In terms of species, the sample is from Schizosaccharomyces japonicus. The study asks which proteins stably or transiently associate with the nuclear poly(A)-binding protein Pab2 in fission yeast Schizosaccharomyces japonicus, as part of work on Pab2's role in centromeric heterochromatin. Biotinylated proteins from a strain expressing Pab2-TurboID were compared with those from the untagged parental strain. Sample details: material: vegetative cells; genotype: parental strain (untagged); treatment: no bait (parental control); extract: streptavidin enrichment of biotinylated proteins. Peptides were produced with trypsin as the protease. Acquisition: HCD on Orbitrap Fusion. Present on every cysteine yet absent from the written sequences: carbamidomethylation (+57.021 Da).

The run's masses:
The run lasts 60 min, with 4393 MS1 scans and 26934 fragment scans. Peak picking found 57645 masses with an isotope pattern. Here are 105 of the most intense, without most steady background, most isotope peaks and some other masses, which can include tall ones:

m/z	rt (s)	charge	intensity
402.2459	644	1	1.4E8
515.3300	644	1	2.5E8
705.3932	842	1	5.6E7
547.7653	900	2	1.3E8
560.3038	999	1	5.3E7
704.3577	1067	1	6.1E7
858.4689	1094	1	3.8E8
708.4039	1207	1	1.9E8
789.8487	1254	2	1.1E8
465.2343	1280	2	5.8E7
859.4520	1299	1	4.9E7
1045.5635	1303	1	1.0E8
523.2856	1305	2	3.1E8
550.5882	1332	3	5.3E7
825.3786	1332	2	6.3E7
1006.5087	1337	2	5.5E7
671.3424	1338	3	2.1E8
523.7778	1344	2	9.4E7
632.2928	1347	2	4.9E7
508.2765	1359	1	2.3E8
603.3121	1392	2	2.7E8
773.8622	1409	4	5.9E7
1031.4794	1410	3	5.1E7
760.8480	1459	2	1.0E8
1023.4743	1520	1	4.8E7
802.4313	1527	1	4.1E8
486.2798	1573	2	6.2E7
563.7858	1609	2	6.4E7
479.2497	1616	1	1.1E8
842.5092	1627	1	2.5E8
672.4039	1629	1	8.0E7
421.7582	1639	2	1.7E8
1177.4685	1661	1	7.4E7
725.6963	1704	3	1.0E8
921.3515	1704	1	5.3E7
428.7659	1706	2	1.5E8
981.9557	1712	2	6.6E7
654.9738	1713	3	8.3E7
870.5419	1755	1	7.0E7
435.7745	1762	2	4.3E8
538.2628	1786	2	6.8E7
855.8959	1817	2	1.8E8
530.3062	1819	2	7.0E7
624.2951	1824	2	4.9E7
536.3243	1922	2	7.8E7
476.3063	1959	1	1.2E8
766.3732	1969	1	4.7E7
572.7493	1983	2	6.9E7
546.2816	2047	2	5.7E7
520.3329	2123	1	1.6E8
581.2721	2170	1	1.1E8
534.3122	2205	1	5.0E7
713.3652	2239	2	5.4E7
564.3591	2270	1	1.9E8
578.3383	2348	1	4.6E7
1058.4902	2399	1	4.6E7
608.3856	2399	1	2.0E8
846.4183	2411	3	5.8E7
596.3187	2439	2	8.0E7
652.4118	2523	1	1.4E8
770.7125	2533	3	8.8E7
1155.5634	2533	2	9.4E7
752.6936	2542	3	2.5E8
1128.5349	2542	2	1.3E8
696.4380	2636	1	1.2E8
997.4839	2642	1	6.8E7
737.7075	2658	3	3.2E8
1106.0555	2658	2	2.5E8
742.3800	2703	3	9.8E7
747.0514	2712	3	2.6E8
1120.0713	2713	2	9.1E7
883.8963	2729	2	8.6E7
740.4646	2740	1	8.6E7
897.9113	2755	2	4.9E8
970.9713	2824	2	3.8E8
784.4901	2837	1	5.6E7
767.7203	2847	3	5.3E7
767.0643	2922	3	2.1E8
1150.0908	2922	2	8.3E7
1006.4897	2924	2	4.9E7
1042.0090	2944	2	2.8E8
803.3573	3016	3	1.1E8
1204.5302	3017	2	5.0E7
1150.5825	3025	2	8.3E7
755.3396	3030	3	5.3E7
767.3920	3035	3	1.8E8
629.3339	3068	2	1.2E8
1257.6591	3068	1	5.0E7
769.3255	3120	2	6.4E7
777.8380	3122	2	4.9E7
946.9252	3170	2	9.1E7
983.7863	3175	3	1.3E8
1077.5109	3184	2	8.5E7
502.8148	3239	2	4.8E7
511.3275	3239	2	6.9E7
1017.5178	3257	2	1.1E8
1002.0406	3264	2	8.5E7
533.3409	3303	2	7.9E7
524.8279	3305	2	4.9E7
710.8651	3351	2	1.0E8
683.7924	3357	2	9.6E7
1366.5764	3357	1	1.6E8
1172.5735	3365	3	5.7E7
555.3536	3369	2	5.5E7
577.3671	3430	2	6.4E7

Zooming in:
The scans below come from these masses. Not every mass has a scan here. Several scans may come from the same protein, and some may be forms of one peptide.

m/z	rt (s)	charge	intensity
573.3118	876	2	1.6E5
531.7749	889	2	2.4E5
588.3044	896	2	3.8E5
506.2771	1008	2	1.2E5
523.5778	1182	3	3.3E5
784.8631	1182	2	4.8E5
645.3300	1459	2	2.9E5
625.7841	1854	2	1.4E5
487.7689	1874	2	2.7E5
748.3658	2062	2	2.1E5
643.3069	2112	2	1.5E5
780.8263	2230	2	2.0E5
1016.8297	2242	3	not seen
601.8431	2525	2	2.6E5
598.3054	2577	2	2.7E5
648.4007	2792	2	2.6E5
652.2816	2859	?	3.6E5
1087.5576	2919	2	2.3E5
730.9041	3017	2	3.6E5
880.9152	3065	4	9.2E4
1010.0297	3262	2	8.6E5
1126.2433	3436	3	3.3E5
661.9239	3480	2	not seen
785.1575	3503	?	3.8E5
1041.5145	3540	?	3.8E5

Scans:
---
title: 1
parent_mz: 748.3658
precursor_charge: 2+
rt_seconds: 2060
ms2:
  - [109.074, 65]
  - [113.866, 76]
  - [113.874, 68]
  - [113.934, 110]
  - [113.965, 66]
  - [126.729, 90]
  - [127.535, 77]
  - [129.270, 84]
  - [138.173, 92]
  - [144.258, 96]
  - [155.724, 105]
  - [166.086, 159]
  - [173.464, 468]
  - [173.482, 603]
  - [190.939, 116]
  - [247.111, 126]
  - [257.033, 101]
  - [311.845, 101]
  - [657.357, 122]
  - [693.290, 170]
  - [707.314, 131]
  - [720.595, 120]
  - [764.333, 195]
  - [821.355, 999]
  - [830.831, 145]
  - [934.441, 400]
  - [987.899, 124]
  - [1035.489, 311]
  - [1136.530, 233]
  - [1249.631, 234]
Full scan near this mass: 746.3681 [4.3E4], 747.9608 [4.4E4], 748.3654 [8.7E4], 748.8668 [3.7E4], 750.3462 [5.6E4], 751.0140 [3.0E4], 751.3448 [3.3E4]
Putative peptide: VM[Oxidation]LTTLGASGDVCR - secure, 99%
Protein: assimilatory sulfite reductase (NADPH) (sir1, B6K8E8)
Annotation: y8 = 821.355; y9 = 934.441; y10 = 1035.489; y12 = 1249.631; y11 = 1136.530; y7 = 764.333; y6 = 693.290; b2 = 247.111; b6-H2O = 657.357

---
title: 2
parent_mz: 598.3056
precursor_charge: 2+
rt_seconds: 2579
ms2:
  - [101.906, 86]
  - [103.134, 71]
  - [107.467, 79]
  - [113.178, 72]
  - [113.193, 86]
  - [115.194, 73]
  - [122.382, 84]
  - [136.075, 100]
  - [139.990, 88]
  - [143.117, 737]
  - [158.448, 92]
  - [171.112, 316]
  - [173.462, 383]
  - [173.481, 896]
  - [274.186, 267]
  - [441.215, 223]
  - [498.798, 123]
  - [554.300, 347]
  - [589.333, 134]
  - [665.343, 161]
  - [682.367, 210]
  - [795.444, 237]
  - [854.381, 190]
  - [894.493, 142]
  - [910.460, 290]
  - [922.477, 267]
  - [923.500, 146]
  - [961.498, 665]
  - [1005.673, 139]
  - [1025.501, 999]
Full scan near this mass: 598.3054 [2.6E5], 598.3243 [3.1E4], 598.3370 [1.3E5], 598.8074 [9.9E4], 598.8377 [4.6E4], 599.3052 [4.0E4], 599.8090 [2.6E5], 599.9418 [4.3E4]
Putative peptide: AVDDLQLFM[Oxidation]K - secure, 99%
Protein: Tubulin-specific chaperone A (alp31, B6K206)
Annotation: y8 = 1025.501; a2 = 143.117; y8-CH4SO = 961.498; y4 = 554.300; b2 = 171.112; y7 = 910.460; y6 = 795.444; y3 = 441.215; y5 = 682.367; y5-NH3 = 665.343

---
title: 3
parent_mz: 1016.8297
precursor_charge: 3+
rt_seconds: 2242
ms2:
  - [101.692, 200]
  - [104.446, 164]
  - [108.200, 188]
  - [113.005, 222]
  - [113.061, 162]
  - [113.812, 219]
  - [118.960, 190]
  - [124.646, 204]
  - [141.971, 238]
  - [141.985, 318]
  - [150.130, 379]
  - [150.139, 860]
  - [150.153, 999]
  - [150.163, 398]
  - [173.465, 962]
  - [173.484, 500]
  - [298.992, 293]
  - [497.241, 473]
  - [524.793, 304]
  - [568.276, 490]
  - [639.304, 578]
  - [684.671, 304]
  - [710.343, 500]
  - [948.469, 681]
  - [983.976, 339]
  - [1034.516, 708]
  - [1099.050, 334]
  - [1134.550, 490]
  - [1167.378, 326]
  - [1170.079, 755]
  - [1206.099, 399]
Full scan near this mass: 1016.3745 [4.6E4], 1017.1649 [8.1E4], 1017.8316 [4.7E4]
Putative peptide: ADPAAAAAAAAETAPAADAESDKSPAEPAAAAVK - probable, 90%
Protein: RNA polymerase I upstream activation factor complex subunit Spp27 (spp27, B6K125)
Annotation: y25^2 = 1170.079; y22^2 = 1034.516; y20^2 = 948.469; b8 = 639.304; b9 = 710.343; b7 = 568.276; y24^2 = 1134.550; b6 = 497.241; y21^2 = 983.976; y23^2 = 1099.050

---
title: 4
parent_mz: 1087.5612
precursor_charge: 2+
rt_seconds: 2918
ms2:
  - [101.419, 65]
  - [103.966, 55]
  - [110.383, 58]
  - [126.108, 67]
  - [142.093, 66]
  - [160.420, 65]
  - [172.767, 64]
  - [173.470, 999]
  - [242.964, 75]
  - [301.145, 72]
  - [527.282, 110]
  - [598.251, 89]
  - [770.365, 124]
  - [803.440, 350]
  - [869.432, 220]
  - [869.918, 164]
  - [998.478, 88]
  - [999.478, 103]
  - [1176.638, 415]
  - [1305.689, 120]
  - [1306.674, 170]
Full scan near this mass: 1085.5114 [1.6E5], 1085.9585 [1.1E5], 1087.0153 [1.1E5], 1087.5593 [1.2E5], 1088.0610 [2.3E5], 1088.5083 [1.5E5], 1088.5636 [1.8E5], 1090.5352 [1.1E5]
Putative peptide: VAGEAVQDVEPLYGPTYLPR - probable, 90%
Protein: assimilatory sulfite reductase (NADPH) (sir1, B6K8E8)
Annotation: y10 = 1176.638; y7 = 803.440; b9 = 869.432; b8 = 770.365; y11 = 1305.689; b6 = 527.282; b10 13C = 999.478; b10 = 998.478

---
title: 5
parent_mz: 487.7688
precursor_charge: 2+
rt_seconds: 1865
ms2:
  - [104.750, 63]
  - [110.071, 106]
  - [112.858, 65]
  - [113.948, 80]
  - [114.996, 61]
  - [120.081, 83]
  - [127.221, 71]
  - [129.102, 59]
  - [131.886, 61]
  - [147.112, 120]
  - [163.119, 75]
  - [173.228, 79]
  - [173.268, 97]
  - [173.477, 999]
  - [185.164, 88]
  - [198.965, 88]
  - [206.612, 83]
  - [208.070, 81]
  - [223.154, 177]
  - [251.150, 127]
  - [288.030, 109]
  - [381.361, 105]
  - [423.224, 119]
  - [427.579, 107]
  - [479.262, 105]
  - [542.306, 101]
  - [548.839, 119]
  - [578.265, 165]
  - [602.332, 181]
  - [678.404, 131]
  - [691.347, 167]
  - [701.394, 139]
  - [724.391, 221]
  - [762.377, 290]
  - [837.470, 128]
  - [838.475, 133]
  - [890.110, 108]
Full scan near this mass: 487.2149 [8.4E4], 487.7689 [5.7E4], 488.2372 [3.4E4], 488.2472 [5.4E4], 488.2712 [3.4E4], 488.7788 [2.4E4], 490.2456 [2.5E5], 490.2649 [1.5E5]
Putative peptide: HLTSLFEK - probable, 95%
Protein: RNA polymerase I upstream activation factor complex subunit Spp27 (spp27, B6K125)
Annotation: y6 = 724.391; a2 = 223.154; y7 13C = 838.475; y7 = 837.470; b2 = 251.150; y1 = 147.112; y3 = 423.224; immonium H = 110.071; immonium F = 120.081; y1-H2O = 129.102

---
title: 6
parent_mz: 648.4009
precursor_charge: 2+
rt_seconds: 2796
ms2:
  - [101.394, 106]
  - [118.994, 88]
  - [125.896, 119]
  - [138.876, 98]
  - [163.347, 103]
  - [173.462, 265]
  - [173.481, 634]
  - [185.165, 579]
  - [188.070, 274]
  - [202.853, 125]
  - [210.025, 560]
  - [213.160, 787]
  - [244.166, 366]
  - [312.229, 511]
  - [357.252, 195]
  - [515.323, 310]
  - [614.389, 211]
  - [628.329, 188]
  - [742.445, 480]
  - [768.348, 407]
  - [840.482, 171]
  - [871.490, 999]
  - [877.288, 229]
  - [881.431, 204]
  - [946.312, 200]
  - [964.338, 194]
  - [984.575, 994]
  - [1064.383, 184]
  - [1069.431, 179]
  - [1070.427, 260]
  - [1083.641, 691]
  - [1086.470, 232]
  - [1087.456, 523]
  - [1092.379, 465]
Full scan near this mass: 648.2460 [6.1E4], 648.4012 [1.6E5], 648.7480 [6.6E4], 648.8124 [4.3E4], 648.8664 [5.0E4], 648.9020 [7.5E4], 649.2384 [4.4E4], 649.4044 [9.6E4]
Putative peptide: LVVLEQVSALPK - secure, 99%
Protein: assimilatory sulfite reductase (NADPH) (sir1, B6K8E8)
Annotation: y8 = 871.490; y9 = 984.575; b2 = 213.160; y10 = 1083.641; a2 = 185.165; b3 = 312.229; y7 = 742.445; y2 = 244.166; y5 = 515.323; y6 = 614.389; y3 = 357.252

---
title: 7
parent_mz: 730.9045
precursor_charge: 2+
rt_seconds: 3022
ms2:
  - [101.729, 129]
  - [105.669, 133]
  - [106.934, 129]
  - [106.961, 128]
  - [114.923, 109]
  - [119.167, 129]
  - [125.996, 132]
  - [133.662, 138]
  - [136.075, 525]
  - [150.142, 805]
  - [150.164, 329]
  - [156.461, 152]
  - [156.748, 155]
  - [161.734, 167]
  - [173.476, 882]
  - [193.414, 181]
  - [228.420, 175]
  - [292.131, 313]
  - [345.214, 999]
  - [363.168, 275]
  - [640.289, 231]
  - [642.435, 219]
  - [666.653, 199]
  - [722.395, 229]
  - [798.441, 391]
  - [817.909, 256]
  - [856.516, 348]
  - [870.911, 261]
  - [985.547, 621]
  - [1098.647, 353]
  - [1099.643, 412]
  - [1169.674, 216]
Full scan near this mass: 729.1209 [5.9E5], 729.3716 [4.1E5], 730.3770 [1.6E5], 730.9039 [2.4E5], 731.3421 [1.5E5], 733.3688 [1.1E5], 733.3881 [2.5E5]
Putative peptide: GAYALEDVALLPTK - probable, 90%
Protein: assimilatory sulfite reductase (NADPH) (sir1, B6K8E8)
Annotation: y3 = 345.214; y9 = 985.547; immonium Y = 136.075; y10 13C = 1099.643; y10 = 1098.647; y8 = 856.516; b3 = 292.131; b4 = 363.168; p-NH3^2 = 722.395; y11 = 1169.674

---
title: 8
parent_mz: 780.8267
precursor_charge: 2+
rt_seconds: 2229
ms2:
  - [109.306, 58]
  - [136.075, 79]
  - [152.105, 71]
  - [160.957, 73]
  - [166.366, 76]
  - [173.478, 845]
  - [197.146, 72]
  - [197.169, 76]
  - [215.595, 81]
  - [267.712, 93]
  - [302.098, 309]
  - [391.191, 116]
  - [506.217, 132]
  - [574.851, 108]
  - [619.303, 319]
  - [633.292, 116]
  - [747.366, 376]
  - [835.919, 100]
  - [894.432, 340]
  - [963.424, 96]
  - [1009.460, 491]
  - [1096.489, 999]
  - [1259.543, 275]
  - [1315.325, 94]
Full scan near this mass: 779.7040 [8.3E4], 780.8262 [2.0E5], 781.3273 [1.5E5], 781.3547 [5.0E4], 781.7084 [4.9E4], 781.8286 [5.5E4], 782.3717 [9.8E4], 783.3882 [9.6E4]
Putative peptide: DGEYSDFQLDSER - secure, 99%
Protein: assimilatory sulfite reductase (NADPH) (sir1, B6K8E8)
Annotation: y9 = 1096.489; y8 = 1009.460; y6 = 747.366; y7 = 894.432; y5 = 619.303; b3 = 302.098; y10 = 1259.543; y4 = 506.217; y3 = 391.191; immonium Y = 136.075

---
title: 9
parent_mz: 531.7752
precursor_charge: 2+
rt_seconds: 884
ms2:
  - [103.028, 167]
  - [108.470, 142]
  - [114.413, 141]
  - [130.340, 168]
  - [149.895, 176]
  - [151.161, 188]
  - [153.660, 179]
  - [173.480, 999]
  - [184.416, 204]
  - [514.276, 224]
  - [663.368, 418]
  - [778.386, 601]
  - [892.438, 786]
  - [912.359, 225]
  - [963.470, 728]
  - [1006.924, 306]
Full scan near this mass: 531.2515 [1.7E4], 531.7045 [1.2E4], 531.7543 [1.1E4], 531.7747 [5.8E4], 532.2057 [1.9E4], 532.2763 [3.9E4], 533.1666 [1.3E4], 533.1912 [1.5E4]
Putative peptide: VANDSSLASAK - probable, 90%
Protein: assimilatory sulfite reductase (NADPH) (sir1, B6K8E8)
Annotation: y9 = 892.438; y10 = 963.470; y8 = 778.386; y7 = 663.368

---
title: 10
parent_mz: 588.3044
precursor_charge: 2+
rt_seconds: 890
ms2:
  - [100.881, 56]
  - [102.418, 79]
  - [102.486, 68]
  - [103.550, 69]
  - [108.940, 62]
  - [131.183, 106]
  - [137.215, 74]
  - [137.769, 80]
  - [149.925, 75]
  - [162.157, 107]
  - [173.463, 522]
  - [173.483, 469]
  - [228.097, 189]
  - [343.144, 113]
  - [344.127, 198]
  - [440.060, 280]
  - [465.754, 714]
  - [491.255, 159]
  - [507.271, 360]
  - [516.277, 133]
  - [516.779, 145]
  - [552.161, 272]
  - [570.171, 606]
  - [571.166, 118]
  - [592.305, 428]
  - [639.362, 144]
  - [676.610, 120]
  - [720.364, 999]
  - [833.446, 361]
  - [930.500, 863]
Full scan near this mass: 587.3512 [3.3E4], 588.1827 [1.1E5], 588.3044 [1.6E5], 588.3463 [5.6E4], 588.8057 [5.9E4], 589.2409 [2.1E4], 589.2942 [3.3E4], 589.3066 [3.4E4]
Putative peptide: GSTPIQTTSQR - secure, 99%
Protein: assimilatory sulfite reductase (NADPH) (sir1, B6K8E8)
Annotation: y6 = 720.364; y8 = 930.500; y8^2 = 465.754; y5 = 592.305; y7 = 833.446; y9-H2O^2 = 507.271; b3-H2O = 228.097; y4 = 491.255; y9^2 13C = 516.779; y9^2 = 516.277

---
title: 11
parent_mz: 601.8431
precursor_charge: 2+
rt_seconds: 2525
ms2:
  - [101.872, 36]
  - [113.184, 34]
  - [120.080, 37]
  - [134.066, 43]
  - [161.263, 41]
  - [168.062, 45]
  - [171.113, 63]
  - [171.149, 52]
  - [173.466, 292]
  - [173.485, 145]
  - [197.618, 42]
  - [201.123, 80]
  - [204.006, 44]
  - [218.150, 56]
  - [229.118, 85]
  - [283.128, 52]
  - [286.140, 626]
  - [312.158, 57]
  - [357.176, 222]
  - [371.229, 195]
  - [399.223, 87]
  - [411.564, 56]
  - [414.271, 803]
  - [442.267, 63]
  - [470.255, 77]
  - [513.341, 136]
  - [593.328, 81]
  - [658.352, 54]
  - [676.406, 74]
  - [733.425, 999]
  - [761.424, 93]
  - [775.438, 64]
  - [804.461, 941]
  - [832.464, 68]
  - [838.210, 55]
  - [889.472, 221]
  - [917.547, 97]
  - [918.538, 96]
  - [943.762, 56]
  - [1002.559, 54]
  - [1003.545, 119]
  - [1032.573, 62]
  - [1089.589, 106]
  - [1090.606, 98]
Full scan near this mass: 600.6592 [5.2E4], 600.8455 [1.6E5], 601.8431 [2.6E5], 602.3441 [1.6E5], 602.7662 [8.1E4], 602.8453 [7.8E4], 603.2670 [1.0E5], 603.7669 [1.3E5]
Putative peptide: LGDLAGYVPVAK - secure, 99%
Protein: assimilatory sulfite reductase (NADPH) (sir1, B6K8E8)
Annotation: y7 = 733.425; y8 = 804.461; y4 = 414.271; b3 = 286.140; internal GDLA = 357.176; a4 = 371.229; y5 = 513.341; y11 = 1089.589; y9 = 917.547; b4 = 399.223; internal DL = 229.118; p-NH3^2 = 593.328; y2-NH3 = 201.123; y6 = 676.406; b2 = 171.113; y10 = 1032.573; y2 = 218.150

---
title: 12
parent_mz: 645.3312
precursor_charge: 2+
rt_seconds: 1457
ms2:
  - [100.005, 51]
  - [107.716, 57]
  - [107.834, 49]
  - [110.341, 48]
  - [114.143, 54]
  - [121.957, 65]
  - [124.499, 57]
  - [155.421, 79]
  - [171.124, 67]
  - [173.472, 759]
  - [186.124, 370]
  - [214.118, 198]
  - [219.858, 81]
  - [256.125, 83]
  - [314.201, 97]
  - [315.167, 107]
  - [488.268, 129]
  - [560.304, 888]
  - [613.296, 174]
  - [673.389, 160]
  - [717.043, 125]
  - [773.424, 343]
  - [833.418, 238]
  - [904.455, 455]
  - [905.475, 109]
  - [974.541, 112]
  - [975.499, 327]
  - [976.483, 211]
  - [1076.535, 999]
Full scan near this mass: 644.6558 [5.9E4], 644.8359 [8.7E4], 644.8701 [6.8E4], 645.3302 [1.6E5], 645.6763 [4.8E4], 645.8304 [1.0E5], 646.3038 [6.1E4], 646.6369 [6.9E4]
Putative peptide: NVTAACIPTNTK - secure, 99%
Protein: assimilatory sulfite reductase (NADPH) (sir1, B6K8E8)
Annotation: y10 = 1076.535; y5 = 560.304; y8 = 904.455; a2 = 186.124; y9 = 975.499; y7 = 833.418; b2 = 214.118; y6 = 673.389; b3 = 315.167

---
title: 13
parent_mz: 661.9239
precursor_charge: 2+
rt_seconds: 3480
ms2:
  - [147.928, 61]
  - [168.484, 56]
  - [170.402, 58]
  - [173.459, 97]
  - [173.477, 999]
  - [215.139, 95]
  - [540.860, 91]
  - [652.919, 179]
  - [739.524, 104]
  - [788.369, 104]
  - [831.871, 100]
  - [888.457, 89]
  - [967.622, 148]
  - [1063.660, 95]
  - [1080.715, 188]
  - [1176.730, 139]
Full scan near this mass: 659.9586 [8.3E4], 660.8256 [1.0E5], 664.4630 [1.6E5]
Putative peptide: EILDLLRPIIK - probable, 95%
Protein: assimilatory sulfite reductase (NADPH) (sir1, B6K8E8)
Annotation: y9 = 1080.715; p-H2O^2 = 652.919; y8 = 967.622; b10 = 1176.730; y6 = 739.524; a2 = 215.139; b9 = 1063.660; y9^2 = 540.860

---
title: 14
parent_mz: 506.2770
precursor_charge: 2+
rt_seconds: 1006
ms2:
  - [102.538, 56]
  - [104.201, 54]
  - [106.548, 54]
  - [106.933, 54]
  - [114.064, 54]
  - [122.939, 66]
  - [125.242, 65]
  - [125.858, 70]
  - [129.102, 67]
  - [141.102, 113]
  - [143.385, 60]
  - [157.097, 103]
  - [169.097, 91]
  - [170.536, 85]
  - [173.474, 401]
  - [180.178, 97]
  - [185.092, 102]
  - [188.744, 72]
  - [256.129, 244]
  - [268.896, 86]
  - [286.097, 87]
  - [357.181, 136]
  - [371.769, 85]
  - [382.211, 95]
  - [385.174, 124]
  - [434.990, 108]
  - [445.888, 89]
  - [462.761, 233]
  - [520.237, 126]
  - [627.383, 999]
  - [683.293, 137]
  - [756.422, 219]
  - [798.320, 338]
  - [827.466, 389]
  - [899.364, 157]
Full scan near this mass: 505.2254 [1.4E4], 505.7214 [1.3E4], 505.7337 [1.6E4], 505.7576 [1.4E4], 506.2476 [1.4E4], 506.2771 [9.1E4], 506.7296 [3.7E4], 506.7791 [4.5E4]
Putative peptide: SPAEPAAAAVK - probable, 90%
Protein: RNA polymerase I upstream activation factor complex subunit Spp27 (spp27, B6K125)
Annotation: y7 = 627.383; y9 = 827.466; b3 = 256.129; y10^2 = 462.761; y8 = 756.422; b4 = 385.174; internal PA-CO = 141.102; a2 = 157.097; b2 = 185.092; internal PAAAA = 382.211; internal PA = 169.097; y1-H2O = 129.102

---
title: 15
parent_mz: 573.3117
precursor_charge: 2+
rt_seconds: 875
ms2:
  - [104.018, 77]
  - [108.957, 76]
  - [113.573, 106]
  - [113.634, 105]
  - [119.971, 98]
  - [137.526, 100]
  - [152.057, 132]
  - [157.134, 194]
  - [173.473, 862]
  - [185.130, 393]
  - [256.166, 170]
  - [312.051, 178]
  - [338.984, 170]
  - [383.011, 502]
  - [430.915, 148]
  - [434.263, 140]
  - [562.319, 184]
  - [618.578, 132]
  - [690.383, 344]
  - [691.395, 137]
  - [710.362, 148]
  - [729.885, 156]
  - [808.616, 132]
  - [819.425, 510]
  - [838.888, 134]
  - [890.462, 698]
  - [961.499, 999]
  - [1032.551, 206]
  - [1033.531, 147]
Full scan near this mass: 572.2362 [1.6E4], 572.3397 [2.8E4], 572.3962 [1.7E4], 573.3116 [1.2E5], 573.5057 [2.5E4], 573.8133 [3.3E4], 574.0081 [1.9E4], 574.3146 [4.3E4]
Putative peptide: LAAAEQQTVSK - secure, 99%
Protein: Eukaryotic translation initiation factor 3 30 kDa subunit (tif310, B6K824)
Annotation: y9 = 961.499; y8 = 890.462; y7 = 819.425; b2 = 185.130; y6 = 690.383; a2 = 157.134; y5 = 562.319; b3 = 256.166; y4 = 434.263

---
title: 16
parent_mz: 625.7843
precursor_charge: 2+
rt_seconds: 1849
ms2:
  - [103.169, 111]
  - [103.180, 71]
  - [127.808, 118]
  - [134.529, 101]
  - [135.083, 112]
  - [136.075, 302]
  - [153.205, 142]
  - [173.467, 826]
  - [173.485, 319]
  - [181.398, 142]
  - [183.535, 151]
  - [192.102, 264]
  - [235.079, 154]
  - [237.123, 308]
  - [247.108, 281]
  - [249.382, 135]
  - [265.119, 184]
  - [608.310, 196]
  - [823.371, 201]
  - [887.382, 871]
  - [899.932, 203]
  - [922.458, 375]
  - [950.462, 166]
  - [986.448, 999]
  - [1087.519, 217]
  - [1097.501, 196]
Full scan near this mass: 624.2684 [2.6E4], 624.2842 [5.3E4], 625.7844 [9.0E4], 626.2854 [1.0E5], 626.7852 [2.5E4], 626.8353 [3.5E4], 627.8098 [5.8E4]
Putative peptide: YTVDTM[Oxidation]TFEK - favoured, 75%; something else - outside chance, 25%
Protein: assimilatory sulfite reductase (NADPH) (sir1, B6K8E8), if the peptide is right
Annotation: y8 = 986.448; y7 = 887.382; y8-CH4SO = 922.458; a2 = 237.123; immonium Y = 136.075; b2-H2O = 247.108; y9 = 1087.519; b2 = 265.119

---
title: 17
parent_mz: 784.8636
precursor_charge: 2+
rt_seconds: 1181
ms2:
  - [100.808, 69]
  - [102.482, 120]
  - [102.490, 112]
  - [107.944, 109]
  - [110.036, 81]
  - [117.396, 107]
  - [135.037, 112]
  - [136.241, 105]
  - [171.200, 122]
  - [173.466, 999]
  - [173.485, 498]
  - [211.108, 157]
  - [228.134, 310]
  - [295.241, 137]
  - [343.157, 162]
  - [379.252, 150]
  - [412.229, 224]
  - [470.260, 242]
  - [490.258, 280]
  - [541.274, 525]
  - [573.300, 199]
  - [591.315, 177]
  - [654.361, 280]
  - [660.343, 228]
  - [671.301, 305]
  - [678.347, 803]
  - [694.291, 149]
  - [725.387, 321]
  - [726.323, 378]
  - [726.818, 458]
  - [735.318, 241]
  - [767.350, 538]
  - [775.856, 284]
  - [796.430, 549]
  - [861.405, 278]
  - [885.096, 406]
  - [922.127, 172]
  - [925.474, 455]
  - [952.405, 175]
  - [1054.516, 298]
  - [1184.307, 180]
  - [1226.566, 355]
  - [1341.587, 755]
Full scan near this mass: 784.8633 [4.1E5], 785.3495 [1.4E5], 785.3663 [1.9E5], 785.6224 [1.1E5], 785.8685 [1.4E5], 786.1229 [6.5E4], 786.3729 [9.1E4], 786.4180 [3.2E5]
Putative peptide: VQDGDEEAAIEHQK - secure, 99%
Protein: Tubulin-specific chaperone A (alp31, B6K206)
Annotation: y12 = 1341.587; y7 = 796.430; y4 = 541.274; y13-NH3^2 = 726.818; y8 = 925.474; y13-H2O^2 = 726.323; y11 = 1226.566; y6 = 725.387; b2 = 228.134; y12^2 = 671.301; y9 = 1054.516; p-H2O^2 = 775.856; y5 = 654.361; y13^2 = 735.318; y3 = 412.229; b3 = 343.157; b2-NH3 = 211.108

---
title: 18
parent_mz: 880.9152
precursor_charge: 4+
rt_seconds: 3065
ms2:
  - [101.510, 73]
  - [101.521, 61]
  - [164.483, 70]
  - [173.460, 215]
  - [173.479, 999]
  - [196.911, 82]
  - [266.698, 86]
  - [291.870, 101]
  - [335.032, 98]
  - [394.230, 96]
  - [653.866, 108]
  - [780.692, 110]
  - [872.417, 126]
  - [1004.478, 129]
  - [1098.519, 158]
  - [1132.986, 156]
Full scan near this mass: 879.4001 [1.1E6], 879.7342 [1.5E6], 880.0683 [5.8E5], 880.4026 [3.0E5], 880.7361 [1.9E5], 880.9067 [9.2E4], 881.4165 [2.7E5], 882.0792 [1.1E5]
Putative peptide: no peptide assigned

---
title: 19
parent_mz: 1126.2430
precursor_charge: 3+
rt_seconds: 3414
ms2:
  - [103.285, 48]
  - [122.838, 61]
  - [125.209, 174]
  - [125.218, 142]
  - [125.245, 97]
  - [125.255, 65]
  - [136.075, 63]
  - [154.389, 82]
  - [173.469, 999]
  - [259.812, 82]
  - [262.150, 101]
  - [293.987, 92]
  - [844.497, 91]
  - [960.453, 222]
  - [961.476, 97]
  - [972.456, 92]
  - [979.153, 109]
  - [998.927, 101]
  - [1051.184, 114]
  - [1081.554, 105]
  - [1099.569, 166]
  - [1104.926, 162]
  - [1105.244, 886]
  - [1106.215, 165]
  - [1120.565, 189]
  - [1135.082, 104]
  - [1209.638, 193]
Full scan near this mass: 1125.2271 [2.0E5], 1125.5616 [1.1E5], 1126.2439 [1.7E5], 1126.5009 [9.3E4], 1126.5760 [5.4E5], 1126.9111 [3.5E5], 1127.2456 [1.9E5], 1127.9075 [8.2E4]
Putative peptide: no reliable match

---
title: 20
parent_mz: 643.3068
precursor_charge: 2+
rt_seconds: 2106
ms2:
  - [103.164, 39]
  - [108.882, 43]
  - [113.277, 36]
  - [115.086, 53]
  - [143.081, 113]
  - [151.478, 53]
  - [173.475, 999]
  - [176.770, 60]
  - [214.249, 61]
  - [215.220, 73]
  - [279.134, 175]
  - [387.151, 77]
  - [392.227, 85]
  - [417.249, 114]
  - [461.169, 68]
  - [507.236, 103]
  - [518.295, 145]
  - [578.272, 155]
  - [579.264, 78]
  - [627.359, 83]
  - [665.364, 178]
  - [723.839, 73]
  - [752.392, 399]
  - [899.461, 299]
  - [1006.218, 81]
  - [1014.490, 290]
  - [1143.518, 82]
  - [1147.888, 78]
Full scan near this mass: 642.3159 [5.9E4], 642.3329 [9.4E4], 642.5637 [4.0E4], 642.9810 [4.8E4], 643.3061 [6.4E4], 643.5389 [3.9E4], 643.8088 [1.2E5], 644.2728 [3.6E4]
Putative peptide: AAEDFSFTGAAAK - secure, 99%
Protein: Eukaryotic translation initiation factor 3 30 kDa subunit (tif310, B6K824)
Annotation: y8 = 752.392; y9 = 899.461; y10 = 1014.490; y7 = 665.364; y6 = 518.295; y5 = 417.249; b2 = 143.081; y11 = 1143.518; b4 = 387.151; a2 = 115.086

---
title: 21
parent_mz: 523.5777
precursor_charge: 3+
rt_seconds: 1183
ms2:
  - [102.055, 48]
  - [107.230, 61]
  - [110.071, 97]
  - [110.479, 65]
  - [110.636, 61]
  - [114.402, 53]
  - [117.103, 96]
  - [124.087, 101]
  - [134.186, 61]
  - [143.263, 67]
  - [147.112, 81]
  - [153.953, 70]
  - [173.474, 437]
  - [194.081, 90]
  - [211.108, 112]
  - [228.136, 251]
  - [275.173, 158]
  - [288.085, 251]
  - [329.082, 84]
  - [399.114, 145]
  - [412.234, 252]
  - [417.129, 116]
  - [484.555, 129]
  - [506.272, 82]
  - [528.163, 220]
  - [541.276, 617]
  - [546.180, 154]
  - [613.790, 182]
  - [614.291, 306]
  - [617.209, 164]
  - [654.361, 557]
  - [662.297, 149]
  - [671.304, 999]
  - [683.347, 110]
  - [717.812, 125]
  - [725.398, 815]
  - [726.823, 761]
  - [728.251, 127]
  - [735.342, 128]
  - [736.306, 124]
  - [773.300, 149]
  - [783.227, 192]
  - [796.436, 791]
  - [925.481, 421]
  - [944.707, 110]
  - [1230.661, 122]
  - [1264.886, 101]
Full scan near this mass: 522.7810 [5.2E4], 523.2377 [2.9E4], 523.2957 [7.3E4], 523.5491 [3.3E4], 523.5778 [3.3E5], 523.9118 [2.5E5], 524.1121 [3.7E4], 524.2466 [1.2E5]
Same neutral mass as scan 17, in a different charge state and at about the same time. The peaks in common include that scan's b2, y3, y4, y5, y6, y7, y8 and y12^2.
Putative peptide: VQDGDEEAAIEHQK - secure, 99%
Protein: Tubulin-specific chaperone A (alp31, B6K206)
Annotation: y12^2 = 671.304; y6 = 725.398; y7 = 796.436; y13-NH3^2 = 726.823; y4 = 541.276; y5 = 654.361; y8 = 925.481; y3 = 412.234; b2 = 228.136; internal DGD = 288.085; y11^2 = 613.790; y2 = 275.173; y12-H2O^2 = 662.297; b7 = 773.300; internal DGDE = 417.129; b2-NH3 = 211.108; immonium H = 110.071; y1 = 147.112; immonium E = 102.055

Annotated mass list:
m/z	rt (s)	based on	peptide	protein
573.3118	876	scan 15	LAAAEQQTVSK	tif310
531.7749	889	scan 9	VANDSSLASAK	sir1
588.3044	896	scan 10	GSTPIQTTSQR	sir1
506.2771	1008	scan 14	SPAEPAAAAVK	spp27
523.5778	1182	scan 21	VQDGDEEAAIEHQK	alp31
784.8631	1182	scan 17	VQDGDEEAAIEHQK	alp31
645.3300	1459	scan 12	NVTAACIPTNTK	sir1
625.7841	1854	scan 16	YTVDTM[Oxidation]TFEK (uncertain)	sir1, if the peptide is right
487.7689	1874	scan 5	HLTSLFEK	spp27
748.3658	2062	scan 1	VM[Oxidation]LTTLGASGDVCR	sir1
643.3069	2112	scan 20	AAEDFSFTGAAAK	tif310
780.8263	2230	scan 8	DGEYSDFQLDSER	sir1
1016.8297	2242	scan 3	ADPAAAAAAAAETAPAADAESDKSPAEPAAAAVK	spp27
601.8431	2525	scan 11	LGDLAGYVPVAK	sir1
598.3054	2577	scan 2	AVDDLQLFM[Oxidation]K	alp31
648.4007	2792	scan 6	LVVLEQVSALPK	sir1
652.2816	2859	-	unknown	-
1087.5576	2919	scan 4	VAGEAVQDVEPLYGPTYLPR	sir1
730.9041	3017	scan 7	GAYALEDVALLPTK	sir1
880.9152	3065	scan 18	unknown	-
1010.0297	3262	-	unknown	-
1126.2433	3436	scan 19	unknown	-
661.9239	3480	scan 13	EILDLLRPIIK	sir1
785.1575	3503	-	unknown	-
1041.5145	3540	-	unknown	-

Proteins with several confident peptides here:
- Scans 1, 4, 6, 7, 8, 9, 10, 11, 12 and 13: 10 peptides of assimilatory sulfite reductase (NADPH) (sir1, B6K8E8). These scans cover residues 183-196, 214-224, 301-312, 405-415, 640-652, 1003-1028, 1067-1086, 1144-1155 and 1408-1418 of its 1461 residues. Scan 16 may belong here too.
- Scans 2, 17 and 21: 2 peptides of Tubulin-specific chaperone A (alp31, B6K206). These scans cover residues 39-52 and 72-81 of its 110 residues.
- Scans 3, 5 and 14: 3 peptides of RNA polymerase I upstream activation factor complex subunit Spp27 (spp27, B6K125). These scans cover residues 217-258 of its 265 residues.
- Scans 15 and 20: 2 peptides of Eukaryotic translation initiation factor 3 30 kDa subunit (tif310, B6K824). These scans cover residues 13-25 and 92-102 of its 271 residues.